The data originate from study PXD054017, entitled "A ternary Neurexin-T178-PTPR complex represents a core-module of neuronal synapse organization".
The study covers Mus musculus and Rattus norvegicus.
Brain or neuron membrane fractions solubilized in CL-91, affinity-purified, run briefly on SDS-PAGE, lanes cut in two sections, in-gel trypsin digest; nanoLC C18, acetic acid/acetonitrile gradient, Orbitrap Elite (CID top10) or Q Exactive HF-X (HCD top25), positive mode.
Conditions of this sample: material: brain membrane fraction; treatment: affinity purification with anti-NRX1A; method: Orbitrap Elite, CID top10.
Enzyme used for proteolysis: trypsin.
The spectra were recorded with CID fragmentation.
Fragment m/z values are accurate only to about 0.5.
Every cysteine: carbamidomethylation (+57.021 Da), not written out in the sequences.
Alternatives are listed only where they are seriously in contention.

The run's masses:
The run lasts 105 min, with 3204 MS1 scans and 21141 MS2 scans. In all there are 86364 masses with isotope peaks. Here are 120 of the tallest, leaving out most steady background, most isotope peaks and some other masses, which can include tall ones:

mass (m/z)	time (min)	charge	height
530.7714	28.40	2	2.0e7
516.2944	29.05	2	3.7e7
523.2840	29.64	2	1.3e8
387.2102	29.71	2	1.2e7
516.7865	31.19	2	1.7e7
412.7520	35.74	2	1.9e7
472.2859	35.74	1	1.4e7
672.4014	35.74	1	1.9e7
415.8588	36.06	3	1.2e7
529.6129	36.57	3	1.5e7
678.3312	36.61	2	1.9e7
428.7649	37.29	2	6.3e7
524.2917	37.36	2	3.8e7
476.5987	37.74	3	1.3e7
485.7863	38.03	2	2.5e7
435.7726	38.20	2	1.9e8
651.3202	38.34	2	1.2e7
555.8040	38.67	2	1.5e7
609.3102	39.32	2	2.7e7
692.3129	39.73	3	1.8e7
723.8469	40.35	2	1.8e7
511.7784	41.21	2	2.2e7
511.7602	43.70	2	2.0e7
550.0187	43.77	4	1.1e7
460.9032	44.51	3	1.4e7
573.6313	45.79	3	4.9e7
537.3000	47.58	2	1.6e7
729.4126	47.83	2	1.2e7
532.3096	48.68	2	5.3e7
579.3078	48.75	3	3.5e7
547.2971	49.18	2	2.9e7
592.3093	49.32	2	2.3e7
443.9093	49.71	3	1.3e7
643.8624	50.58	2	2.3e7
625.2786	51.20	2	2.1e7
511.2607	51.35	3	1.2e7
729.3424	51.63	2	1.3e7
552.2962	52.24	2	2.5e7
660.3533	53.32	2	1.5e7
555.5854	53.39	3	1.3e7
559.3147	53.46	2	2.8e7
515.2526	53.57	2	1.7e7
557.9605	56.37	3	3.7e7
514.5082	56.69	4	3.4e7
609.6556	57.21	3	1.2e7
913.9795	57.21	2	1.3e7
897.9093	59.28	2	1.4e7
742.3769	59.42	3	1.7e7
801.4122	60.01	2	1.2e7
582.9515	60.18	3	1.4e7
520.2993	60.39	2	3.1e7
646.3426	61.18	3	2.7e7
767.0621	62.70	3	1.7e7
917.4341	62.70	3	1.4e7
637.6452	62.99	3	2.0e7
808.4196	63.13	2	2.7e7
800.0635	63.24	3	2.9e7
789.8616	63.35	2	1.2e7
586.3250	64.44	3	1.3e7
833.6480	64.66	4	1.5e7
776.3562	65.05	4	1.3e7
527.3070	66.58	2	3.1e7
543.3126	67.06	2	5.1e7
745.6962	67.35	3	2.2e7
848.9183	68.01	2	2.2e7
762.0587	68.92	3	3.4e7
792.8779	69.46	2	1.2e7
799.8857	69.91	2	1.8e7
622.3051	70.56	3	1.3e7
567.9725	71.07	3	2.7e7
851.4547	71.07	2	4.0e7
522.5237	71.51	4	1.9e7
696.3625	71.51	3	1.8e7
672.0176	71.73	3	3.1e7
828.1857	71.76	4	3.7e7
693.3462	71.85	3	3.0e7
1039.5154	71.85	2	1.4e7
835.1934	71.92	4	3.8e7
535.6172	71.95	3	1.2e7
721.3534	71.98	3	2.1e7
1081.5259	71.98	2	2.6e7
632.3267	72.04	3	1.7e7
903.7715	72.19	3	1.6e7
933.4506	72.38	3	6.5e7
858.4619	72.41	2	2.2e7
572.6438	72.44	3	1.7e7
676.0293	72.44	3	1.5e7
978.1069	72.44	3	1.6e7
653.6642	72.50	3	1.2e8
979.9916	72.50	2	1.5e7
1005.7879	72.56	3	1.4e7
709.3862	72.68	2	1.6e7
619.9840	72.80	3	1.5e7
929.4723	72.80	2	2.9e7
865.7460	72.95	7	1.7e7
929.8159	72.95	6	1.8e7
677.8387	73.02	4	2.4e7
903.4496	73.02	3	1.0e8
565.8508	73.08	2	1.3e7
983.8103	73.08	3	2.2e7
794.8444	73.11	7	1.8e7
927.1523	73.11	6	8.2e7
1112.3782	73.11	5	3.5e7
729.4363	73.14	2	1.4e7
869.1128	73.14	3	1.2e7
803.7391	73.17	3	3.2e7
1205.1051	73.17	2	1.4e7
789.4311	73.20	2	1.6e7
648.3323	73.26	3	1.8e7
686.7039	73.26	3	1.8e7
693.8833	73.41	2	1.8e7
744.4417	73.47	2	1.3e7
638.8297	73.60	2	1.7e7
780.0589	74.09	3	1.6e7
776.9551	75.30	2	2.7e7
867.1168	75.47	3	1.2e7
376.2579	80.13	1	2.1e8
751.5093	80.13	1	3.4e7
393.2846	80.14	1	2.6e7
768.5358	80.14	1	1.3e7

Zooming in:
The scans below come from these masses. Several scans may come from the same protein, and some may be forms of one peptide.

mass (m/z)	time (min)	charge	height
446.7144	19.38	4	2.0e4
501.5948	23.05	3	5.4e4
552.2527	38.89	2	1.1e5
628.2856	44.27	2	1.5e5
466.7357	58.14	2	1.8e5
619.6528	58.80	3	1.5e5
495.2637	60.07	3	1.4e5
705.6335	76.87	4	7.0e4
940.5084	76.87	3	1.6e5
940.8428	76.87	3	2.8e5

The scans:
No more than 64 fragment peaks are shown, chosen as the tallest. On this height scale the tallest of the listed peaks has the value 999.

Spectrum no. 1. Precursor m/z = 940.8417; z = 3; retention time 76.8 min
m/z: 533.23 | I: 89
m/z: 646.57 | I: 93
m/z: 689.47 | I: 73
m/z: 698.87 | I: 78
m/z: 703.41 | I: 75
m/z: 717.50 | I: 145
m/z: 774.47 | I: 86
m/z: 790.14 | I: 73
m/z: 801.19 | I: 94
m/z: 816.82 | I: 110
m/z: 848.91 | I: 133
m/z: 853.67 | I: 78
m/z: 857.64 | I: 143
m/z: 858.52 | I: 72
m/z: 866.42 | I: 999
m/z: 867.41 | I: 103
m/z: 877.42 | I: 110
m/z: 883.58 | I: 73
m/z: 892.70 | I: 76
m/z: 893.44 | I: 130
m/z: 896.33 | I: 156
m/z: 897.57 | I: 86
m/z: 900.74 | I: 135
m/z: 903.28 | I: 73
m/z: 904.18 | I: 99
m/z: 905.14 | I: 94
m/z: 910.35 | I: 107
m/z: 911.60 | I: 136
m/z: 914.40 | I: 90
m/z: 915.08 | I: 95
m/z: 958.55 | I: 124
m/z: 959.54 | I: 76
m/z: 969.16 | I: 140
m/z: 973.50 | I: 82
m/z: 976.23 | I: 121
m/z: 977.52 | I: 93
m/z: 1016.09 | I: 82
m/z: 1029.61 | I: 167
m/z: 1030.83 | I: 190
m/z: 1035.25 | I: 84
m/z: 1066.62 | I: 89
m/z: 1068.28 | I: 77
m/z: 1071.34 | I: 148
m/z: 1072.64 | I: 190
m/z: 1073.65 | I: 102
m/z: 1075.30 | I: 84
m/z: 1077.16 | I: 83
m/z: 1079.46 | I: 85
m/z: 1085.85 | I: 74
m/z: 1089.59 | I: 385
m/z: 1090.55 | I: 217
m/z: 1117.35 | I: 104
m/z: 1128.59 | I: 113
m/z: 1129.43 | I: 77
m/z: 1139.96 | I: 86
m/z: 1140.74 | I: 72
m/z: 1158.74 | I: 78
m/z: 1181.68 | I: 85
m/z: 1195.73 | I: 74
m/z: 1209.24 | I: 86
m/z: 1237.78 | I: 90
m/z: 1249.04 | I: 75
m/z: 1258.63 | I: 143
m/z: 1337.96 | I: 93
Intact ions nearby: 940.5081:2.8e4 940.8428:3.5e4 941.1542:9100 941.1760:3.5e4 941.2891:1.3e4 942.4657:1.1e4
Sequences that fit: {"NVNFLTSTVIPEFVTQVN(deam)VALDALSK": "30%", "NVNFLTSTVIPEFVTQ(deam)VNVALDALSK": "25%", "NVNFLTSTVIPEFVTQVNVALDALSK isolated at M+1": "15%"}
Protein: Catenin alpha-3 (Ctnna3, Q65CL1), if the peptide is right
Peak identities (top candidate):
533.23	y5
646.57	y6
689.47	b6
717.50	y7
866.42	y16 2+
877.42	b8
896.33	b16 2+
958.55	b9-H2O
1066.62	y20 2+
1072.64	b10-NH3
1073.65	b10-NH3 M+1
1089.59	b10
1090.55	b10 M+1
1117.35	y21 2+
1158.74	y11
1237.78	b23 2+
1337.96	b25 2+

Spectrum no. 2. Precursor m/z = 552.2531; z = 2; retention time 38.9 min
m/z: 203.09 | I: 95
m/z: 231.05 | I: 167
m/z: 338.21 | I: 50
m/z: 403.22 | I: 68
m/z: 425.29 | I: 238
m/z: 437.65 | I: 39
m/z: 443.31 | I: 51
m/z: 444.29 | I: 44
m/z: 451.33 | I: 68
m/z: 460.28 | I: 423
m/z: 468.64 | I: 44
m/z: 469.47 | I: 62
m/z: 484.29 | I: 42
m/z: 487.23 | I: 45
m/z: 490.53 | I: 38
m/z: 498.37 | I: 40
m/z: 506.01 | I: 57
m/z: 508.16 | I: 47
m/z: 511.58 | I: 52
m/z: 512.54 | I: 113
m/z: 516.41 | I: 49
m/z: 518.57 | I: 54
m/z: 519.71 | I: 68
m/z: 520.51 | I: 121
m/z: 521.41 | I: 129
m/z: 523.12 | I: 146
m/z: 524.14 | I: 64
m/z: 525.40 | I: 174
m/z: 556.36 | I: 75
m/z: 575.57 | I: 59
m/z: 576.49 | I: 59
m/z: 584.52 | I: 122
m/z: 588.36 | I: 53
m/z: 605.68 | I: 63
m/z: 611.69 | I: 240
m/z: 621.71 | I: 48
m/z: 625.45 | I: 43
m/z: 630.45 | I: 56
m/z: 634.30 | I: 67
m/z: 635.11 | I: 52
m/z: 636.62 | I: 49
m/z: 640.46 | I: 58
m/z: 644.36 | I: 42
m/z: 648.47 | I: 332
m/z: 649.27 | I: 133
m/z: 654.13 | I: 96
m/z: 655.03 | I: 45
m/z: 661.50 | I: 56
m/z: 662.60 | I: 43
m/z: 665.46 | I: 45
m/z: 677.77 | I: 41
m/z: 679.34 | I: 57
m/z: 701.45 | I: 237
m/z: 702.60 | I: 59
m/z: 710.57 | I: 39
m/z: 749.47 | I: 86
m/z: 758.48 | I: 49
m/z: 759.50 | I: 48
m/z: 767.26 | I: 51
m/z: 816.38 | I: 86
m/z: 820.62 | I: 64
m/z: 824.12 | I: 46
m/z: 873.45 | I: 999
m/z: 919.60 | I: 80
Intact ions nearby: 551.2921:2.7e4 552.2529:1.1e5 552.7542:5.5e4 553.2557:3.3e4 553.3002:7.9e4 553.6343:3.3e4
Sequences that fit: {"TEGDYLSYR": "99%"}
Protein: Erbin (Erbin, Q80TH2)
Peak identities:
203.09	a2
231.05	b2
338.21	y2
403.22	b4
425.29	y3
521.41	y4-NH3
679.34	b6
701.45	y5
702.60	y5 M+1
816.38	y6
873.45	y7

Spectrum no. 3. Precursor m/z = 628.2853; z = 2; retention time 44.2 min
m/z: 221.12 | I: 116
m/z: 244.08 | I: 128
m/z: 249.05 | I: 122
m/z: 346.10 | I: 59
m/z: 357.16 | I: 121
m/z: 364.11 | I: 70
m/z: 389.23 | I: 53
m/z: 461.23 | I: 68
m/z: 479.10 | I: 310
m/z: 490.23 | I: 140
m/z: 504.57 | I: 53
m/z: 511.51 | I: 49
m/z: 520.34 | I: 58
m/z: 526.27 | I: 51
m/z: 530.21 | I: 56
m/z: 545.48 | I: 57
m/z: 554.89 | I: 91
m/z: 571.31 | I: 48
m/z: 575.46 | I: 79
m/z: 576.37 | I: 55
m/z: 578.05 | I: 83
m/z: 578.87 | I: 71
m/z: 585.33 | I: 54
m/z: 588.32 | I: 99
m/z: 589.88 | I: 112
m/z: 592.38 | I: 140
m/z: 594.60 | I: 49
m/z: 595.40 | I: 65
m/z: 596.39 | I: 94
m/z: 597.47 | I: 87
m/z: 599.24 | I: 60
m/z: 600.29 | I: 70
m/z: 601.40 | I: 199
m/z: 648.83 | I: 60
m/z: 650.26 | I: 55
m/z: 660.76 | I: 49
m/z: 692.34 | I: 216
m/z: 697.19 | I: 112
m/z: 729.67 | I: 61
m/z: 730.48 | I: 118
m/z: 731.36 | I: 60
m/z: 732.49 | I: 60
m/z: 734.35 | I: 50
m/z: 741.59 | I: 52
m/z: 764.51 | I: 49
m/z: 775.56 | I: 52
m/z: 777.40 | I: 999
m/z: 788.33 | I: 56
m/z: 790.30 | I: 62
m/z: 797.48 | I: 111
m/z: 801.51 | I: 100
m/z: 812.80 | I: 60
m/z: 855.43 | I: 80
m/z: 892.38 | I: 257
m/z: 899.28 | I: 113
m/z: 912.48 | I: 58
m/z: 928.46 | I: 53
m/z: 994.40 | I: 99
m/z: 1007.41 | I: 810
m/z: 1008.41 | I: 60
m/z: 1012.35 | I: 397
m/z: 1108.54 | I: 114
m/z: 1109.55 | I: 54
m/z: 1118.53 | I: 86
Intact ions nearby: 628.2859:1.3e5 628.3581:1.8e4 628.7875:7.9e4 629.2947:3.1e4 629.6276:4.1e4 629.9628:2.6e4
Sequences that fit: {"FTDDPCYLPK": "99%"}
Protein: Catenin alpha-3 (Ctnna3, Q65CL1)
Peak identities:
221.12	a2
244.08	y2
249.05	b2
346.10	b3-H2O
357.16	y3
364.11	b3
389.23	y6 2+
461.23	b4-H2O
479.10	b4
520.34	y4
554.89	y9 2+
777.40	y6
892.38	y7
899.28	b7
994.40	b8-H2O
1007.41	y8
1008.41	y8 M+1
1012.35	b8
1108.54	y9

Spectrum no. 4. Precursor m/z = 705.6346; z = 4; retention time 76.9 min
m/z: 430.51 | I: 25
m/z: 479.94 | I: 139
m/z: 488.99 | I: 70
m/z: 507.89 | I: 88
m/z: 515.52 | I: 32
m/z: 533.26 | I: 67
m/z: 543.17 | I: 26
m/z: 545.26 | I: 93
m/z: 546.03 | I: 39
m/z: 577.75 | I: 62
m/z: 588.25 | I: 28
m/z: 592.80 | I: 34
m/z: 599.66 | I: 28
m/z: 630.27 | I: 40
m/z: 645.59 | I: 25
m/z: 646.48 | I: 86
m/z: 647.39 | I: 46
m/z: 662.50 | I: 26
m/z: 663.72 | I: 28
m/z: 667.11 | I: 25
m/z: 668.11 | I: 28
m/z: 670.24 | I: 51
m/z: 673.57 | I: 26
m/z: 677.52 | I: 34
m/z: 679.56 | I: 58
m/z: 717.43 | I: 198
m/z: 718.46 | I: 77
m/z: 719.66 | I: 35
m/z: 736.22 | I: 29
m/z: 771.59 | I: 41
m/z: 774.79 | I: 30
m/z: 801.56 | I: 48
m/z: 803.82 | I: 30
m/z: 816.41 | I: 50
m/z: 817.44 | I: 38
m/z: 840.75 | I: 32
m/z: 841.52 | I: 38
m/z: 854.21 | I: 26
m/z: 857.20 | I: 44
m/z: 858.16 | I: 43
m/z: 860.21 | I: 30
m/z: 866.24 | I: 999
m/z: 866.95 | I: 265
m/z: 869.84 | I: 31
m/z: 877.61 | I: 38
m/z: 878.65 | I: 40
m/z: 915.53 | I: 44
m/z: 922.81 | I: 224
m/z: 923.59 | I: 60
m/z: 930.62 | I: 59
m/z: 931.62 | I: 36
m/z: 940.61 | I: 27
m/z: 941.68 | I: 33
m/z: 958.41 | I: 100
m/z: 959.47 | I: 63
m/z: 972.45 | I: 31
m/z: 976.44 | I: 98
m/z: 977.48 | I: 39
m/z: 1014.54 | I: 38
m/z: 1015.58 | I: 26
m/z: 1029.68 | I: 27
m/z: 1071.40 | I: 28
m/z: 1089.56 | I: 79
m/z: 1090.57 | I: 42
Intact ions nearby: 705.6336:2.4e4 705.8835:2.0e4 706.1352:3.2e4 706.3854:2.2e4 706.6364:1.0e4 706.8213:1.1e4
Sequences that fit: {"NVNFLTSTVIPEFVTQVNVALDALSK": "99%"}
Protein: Catenin alpha-3 (Ctnna3, Q65CL1)
Peak identities:
533.26	y5
545.26	b10 2+
588.25	b5
646.48	y6
647.39	y6 M+1
717.43	y7
718.46	y7 M+1
816.41	y8
866.24	y16 2+
922.81	y17 2+
958.41	b9-H2O
976.44	b9
977.48	b9 M+1
1089.56	b10
1090.57	b10 M+1

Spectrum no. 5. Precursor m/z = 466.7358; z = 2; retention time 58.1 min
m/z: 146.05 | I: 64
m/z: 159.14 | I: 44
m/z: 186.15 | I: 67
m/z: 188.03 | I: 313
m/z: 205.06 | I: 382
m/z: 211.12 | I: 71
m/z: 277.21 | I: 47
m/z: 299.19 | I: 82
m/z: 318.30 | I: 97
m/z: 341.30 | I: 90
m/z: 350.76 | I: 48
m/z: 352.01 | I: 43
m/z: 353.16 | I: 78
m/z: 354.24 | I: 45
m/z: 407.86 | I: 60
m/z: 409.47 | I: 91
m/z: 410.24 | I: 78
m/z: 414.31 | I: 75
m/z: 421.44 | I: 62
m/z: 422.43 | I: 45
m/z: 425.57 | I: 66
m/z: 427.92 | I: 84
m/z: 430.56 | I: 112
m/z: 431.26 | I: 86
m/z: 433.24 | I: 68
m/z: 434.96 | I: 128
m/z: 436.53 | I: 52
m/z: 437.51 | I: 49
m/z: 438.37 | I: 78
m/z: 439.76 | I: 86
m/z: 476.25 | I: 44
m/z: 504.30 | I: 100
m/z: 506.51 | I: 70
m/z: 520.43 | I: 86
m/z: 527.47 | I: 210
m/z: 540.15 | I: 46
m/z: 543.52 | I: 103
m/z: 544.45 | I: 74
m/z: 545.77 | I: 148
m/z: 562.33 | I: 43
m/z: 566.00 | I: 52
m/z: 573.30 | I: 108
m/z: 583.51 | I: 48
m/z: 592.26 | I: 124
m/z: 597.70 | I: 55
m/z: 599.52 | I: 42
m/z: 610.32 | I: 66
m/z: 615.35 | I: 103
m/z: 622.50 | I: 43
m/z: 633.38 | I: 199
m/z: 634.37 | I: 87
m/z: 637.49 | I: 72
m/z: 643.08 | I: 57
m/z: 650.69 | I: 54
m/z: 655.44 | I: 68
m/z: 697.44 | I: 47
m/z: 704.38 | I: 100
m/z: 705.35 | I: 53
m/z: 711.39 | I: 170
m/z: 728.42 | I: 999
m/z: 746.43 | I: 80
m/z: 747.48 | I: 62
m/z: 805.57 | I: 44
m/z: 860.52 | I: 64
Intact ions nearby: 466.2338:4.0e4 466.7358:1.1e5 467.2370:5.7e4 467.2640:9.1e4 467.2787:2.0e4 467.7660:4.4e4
Sequences that fit: no confident match

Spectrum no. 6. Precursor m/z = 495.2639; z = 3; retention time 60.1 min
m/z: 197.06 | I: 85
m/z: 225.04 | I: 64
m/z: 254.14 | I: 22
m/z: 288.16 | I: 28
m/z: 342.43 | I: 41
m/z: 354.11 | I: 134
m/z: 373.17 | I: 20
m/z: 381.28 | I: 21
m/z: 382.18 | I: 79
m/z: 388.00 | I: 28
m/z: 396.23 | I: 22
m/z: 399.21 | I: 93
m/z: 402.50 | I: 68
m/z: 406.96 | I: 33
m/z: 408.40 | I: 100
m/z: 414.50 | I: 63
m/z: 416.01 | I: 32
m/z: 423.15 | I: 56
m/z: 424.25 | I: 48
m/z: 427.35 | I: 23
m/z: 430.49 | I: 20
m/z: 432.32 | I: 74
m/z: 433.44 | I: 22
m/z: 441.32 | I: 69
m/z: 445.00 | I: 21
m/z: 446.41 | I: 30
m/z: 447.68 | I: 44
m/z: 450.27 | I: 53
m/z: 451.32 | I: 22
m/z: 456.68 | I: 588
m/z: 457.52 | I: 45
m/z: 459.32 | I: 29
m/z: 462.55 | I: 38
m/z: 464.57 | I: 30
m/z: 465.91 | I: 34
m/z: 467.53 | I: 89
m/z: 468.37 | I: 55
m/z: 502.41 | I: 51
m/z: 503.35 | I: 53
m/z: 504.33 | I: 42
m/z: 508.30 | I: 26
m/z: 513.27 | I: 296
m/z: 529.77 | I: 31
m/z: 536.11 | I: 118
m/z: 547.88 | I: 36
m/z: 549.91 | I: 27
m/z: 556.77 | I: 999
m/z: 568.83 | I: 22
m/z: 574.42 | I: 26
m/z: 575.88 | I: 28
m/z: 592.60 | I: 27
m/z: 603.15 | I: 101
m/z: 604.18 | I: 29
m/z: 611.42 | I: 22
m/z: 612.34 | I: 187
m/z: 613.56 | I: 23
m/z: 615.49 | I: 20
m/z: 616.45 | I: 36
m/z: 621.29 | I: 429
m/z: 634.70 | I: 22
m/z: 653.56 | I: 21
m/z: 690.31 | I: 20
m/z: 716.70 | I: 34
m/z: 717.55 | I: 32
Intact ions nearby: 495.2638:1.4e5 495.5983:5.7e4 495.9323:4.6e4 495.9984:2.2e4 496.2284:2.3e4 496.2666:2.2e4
Sequences that fit: {"ELESLDYLAFKR": "99%"}
Protein: Catenin alpha-3 (Ctnna3, Q65CL1)
Peak identities:
354.11	b3-H2O
399.21	y6 2+
450.27	y3
456.68	y7 2+
459.32	b4
513.27	y8 2+
556.77	y9 2+
612.34	y10-H2O 2+
621.29	y10 2+

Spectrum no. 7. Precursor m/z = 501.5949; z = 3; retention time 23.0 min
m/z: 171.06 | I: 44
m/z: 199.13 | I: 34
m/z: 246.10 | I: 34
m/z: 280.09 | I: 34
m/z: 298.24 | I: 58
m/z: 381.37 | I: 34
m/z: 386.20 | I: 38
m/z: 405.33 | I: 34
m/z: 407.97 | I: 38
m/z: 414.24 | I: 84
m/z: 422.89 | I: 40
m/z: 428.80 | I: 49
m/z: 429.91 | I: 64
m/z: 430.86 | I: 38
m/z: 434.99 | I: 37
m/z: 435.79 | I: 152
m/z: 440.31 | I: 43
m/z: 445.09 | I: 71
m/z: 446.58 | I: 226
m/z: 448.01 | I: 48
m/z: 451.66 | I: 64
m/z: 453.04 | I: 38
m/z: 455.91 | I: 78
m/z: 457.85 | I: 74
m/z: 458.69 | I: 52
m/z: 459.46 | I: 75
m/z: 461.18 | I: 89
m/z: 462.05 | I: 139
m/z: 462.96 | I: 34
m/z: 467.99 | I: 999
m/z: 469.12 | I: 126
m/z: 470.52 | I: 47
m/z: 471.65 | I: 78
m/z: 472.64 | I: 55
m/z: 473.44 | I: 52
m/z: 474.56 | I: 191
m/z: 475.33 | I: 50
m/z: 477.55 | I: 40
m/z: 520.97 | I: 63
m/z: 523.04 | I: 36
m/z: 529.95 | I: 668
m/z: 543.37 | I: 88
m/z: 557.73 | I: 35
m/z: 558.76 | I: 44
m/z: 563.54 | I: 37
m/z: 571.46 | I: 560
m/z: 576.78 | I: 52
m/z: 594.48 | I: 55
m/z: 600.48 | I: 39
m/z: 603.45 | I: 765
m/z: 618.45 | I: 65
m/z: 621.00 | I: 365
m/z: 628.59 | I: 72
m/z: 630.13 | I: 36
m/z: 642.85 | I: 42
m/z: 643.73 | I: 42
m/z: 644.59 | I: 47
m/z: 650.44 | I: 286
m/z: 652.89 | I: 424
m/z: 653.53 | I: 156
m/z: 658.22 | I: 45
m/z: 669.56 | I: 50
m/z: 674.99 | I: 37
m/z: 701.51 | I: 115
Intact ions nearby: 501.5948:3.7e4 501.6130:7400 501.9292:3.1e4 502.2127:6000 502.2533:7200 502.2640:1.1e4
Sequences that fit: {"TPVM(ox)SGSQRPLSAR": "99%"}
Protein: Erbin (Erbin, Q80TH2)
Peak identities:
199.13	b2
246.10	y2
298.24	b3
414.24	y7 2+
435.79	y12 3+
446.58	y4
467.99	y13 3+
529.95	y10 2+
543.37	y5
603.45	y11 2+
652.89	y12 2+
701.51	y13 2+

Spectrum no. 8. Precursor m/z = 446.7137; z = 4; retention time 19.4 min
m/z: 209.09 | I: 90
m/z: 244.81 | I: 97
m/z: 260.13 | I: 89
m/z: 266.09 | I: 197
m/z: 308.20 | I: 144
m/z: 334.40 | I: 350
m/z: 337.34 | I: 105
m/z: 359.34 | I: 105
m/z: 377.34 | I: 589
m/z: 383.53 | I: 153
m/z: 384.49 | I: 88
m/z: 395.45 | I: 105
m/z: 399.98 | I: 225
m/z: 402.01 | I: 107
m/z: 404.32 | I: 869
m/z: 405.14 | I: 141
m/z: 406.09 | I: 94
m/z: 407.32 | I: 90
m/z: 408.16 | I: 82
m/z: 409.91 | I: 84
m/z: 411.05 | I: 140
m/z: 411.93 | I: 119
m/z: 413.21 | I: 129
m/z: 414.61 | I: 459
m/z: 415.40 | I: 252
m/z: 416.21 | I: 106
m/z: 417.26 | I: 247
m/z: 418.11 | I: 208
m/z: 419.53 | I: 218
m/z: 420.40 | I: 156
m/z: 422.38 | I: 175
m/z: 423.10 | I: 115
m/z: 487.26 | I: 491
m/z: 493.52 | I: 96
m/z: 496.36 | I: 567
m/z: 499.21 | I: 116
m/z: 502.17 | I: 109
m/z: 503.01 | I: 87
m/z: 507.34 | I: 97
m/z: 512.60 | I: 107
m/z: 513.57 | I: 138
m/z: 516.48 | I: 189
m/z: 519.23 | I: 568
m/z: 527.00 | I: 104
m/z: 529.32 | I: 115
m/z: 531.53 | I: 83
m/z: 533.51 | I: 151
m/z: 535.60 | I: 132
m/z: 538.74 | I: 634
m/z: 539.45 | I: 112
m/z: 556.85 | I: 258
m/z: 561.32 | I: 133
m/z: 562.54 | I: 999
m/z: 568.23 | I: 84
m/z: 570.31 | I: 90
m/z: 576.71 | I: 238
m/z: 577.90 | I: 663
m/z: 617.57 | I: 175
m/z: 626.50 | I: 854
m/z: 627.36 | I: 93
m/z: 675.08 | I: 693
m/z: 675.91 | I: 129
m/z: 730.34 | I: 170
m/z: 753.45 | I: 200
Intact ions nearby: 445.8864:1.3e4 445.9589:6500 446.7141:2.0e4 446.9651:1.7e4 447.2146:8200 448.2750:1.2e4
Sequences that fit: {"VAHQPPYTHPHCSPR": "99%"}
Protein: Erbin (Erbin, Q80TH2)
Peak identities:
308.20	b3
359.34	y3
377.34	y6 2+ or b10 3+
496.36	y8 2+
516.48	b9 2+
519.23	y4
538.74	y13 3+
562.54	y14 3+
577.90	y9 2+
626.50	y10 2+
675.08	y11 2+
753.45	y6

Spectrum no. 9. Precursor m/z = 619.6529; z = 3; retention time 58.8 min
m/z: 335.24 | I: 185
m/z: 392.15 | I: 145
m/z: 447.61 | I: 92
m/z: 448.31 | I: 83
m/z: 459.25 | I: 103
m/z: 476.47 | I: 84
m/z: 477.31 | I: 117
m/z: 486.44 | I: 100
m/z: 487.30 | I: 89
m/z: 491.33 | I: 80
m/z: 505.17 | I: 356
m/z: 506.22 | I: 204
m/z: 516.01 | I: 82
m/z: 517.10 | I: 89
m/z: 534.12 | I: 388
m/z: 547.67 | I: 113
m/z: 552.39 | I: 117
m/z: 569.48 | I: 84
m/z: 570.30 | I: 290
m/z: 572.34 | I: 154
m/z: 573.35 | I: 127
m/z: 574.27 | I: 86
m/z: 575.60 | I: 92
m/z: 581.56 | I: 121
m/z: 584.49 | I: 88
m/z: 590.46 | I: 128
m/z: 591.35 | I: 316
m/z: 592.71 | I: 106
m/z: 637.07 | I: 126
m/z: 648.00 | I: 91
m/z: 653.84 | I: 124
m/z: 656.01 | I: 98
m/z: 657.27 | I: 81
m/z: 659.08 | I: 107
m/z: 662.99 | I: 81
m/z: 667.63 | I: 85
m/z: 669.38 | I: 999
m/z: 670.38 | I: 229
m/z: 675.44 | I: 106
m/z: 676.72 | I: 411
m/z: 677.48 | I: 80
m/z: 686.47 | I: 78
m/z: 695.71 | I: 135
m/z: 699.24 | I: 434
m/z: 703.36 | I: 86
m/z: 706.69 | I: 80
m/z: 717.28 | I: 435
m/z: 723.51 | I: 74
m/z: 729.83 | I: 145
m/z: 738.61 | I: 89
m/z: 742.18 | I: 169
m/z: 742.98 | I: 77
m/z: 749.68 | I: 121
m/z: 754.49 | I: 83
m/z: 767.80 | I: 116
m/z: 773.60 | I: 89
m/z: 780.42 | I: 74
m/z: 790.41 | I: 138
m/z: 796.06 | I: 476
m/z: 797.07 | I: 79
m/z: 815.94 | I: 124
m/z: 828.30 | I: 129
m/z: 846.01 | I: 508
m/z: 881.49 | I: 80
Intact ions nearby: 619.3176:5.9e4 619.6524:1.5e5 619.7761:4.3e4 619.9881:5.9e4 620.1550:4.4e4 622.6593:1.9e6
Sequences that fit: {"IYDILGDDGPQPPSAAVK isolated at M+1": "99%"}
Protein: Erbin (Erbin, Q80TH2)
Peak identities:
392.15	b3
476.47	y10 2+
477.31	a4
505.17	b4
534.12	y11 2+
572.34	y6
591.35	y12 2+
669.38	y7
670.38	y7 M+1
675.44	b6
676.72	y14 2+
780.42	y8-NH3
790.41	b7 or y16 2+

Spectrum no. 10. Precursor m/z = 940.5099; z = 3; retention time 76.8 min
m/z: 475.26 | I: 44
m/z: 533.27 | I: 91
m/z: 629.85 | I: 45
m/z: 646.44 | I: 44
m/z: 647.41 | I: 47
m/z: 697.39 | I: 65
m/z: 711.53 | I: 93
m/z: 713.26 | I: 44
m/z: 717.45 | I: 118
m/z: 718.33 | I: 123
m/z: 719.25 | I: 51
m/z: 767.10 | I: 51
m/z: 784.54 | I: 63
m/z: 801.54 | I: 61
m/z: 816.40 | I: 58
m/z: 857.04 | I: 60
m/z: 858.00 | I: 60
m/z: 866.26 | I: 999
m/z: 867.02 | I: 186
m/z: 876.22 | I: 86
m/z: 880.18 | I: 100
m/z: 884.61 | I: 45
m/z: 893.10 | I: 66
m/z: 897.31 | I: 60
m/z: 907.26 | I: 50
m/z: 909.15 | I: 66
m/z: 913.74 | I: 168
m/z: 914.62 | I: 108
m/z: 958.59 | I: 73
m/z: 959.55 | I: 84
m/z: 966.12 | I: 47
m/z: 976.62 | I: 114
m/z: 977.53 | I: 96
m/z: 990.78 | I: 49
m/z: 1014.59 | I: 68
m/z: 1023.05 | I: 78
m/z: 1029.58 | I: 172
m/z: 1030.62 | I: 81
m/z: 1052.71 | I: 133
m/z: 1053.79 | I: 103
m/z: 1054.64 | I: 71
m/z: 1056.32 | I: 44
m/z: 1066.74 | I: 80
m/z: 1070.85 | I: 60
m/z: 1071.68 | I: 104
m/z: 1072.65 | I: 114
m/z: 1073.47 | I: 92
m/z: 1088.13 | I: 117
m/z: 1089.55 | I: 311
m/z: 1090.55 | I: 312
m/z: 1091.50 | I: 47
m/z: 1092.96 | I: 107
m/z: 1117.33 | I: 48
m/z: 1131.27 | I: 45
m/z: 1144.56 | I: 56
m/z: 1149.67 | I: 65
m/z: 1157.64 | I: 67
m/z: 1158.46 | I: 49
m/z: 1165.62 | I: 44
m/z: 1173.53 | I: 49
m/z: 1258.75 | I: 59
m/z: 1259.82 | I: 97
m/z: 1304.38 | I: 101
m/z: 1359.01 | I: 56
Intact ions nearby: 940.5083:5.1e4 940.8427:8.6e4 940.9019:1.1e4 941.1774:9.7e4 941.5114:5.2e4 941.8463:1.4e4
The same neutral mass as scan 4, at another charge and at about the same time. Shared peaks include scan 4's b9, b10, y5, y6, y7, y8 and y16 2+.
Sequences that fit: {"NVNFLTSTVIPEFVTQVNVALDALSK": "90%"}
Protein: Catenin alpha-3 (Ctnna3, Q65CL1)
Peak identities:
475.26	b4
533.27	y5
629.85	y12 2+
646.44	y6
717.45	y7
816.40	y8
866.26	y16 2+
913.74	y17-H2O 2+
958.59	b9-H2O
959.55	b9-NH3
976.62	b9
1029.58	y10
1030.62	y10 M+1
1072.65	b10-NH3
1073.47	b10-NH3 M+1
1089.55	b10
1157.64	y11
1158.46	y11 M+1
1258.75	y12

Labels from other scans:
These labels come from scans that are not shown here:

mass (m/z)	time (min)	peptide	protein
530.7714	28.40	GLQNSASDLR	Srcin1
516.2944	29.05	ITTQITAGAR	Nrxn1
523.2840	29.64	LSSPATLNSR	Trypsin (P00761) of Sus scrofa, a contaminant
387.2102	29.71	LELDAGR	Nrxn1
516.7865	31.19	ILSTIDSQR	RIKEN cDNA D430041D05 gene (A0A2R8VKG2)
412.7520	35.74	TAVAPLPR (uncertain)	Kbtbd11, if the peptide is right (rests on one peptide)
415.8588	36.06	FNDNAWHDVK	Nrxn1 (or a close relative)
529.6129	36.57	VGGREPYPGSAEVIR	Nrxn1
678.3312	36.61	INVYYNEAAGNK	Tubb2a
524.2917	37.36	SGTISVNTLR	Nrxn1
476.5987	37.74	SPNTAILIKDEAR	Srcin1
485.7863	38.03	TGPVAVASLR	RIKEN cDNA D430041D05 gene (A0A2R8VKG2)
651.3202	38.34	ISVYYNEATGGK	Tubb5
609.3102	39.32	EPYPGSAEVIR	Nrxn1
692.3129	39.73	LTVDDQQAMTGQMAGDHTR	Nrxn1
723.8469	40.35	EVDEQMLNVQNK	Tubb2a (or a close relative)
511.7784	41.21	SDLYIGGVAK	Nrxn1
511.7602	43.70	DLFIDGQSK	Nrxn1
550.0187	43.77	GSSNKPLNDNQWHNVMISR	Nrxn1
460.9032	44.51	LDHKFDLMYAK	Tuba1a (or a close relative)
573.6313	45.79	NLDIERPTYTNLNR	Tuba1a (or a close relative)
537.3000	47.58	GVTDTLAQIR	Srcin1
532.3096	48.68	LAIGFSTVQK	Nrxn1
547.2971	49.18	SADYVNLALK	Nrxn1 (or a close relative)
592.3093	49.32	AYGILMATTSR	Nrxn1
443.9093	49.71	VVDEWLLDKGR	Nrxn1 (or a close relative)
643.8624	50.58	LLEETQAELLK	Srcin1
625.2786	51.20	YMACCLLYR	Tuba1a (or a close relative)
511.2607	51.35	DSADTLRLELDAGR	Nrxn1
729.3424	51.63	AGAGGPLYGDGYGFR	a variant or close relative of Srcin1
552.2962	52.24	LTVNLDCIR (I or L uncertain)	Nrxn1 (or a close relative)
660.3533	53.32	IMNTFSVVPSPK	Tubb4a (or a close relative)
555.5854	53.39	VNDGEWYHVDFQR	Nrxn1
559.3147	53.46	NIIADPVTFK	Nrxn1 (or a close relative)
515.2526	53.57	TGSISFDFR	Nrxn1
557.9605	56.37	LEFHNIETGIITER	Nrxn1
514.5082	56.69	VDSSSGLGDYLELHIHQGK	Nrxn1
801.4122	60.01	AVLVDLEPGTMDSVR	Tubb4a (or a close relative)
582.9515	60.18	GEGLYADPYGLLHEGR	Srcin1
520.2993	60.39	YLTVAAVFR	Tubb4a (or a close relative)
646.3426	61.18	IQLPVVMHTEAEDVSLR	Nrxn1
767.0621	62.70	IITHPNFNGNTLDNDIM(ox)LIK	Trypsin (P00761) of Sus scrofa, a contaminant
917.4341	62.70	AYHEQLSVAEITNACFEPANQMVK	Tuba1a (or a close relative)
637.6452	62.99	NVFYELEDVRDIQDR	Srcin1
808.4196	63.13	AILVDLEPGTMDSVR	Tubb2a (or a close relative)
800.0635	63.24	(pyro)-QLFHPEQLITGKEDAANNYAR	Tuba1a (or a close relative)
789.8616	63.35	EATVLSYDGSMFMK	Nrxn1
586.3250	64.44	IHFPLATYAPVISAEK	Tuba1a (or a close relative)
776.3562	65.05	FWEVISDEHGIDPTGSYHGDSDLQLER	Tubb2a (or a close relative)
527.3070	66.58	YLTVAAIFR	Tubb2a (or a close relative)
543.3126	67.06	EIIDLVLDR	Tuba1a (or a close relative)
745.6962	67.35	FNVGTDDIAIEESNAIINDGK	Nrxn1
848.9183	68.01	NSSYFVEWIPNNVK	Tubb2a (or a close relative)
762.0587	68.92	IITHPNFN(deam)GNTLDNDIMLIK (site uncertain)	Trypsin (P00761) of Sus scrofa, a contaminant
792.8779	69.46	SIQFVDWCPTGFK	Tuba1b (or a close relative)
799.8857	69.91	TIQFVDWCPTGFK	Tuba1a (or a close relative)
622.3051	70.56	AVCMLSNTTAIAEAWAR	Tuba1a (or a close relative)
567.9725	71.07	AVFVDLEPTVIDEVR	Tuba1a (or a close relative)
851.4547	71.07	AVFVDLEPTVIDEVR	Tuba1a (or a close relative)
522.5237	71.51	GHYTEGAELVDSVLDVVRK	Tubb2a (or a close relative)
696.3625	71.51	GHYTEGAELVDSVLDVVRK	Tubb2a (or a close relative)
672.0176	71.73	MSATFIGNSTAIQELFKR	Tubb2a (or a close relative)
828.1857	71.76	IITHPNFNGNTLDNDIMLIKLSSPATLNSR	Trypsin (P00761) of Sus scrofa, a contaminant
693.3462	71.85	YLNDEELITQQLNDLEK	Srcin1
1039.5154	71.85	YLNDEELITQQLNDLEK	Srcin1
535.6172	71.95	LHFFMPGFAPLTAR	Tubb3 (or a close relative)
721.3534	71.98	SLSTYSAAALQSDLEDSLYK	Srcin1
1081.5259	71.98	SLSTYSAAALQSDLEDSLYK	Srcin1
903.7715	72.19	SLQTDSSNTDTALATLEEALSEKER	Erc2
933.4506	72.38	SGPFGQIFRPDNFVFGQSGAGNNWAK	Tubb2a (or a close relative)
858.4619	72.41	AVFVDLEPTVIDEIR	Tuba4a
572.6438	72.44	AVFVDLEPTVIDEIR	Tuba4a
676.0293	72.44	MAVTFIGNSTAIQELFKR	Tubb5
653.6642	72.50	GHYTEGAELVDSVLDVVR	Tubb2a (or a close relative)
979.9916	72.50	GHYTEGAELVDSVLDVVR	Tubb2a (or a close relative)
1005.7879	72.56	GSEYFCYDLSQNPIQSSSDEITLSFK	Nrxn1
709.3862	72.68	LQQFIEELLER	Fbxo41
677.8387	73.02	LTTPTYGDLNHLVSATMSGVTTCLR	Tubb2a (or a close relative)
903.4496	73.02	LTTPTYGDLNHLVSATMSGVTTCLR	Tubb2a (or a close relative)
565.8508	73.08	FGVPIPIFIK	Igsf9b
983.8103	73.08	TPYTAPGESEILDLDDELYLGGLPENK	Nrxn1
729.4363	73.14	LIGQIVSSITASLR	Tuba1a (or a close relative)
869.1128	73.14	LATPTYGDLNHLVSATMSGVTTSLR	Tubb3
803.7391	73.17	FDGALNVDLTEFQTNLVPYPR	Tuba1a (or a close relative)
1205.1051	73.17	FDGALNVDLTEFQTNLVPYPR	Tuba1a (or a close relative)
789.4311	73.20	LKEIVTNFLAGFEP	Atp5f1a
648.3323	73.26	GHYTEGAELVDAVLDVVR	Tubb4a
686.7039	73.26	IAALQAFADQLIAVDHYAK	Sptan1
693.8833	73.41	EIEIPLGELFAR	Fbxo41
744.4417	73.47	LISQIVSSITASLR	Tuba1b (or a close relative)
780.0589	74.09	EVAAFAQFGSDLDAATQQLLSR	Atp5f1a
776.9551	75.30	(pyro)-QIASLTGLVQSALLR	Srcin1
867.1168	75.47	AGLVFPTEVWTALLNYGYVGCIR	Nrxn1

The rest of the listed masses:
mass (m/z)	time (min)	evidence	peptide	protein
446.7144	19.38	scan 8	VAHQPPYTHPHCSPR	Erbin
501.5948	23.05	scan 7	TPVM(ox)SGSQRPLSAR	Erbin
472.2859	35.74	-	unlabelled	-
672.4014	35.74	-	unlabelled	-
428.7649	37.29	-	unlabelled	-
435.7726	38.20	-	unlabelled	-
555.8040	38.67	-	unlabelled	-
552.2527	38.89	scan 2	TEGDYLSYR	Erbin
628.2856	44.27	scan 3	FTDDPCYLPK	Ctnna3
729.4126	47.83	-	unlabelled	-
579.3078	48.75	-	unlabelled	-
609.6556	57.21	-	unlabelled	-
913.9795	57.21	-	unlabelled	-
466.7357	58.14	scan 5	unlabelled	-
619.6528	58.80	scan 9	IYDILGDDGPQPPSAAVK isolated at M+1	Erbin
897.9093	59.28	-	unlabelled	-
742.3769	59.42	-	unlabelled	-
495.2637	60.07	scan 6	ELESLDYLAFKR	Ctnna3
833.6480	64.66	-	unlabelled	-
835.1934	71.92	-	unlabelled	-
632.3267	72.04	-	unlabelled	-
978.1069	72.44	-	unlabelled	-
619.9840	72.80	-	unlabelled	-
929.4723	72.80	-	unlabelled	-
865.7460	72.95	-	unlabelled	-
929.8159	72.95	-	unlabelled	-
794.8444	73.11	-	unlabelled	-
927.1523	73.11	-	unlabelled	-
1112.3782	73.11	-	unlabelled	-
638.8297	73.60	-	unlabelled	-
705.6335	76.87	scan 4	NVNFLTSTVIPEFVTQVNVALDALSK	Ctnna3
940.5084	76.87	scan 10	NVNFLTSTVIPEFVTQVNVALDALSK	Ctnna3
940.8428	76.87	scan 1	NVNFLTSTVIPEFVTQVN(deam)VALDALSK (only a guess)	Ctnna3, if the peptide is right
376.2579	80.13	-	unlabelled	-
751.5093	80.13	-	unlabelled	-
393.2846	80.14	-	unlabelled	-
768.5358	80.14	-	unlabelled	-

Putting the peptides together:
- Scans 2, 7, 8 and 9: 4 peptides of Erbin (Erbin, Q80TH2). These scans cover residues 880-897, 1093-1101, 1109-1122 and 1288-1302 of its 1402 residues.
- Scans 3, 4, 6 and 10: 3 peptides of Catenin alpha-3 (Ctnna3, Q65CL1). These scans cover residues 108-117, 180-191 and 570-595 of its 895 residues. Scan 1 may belong here too.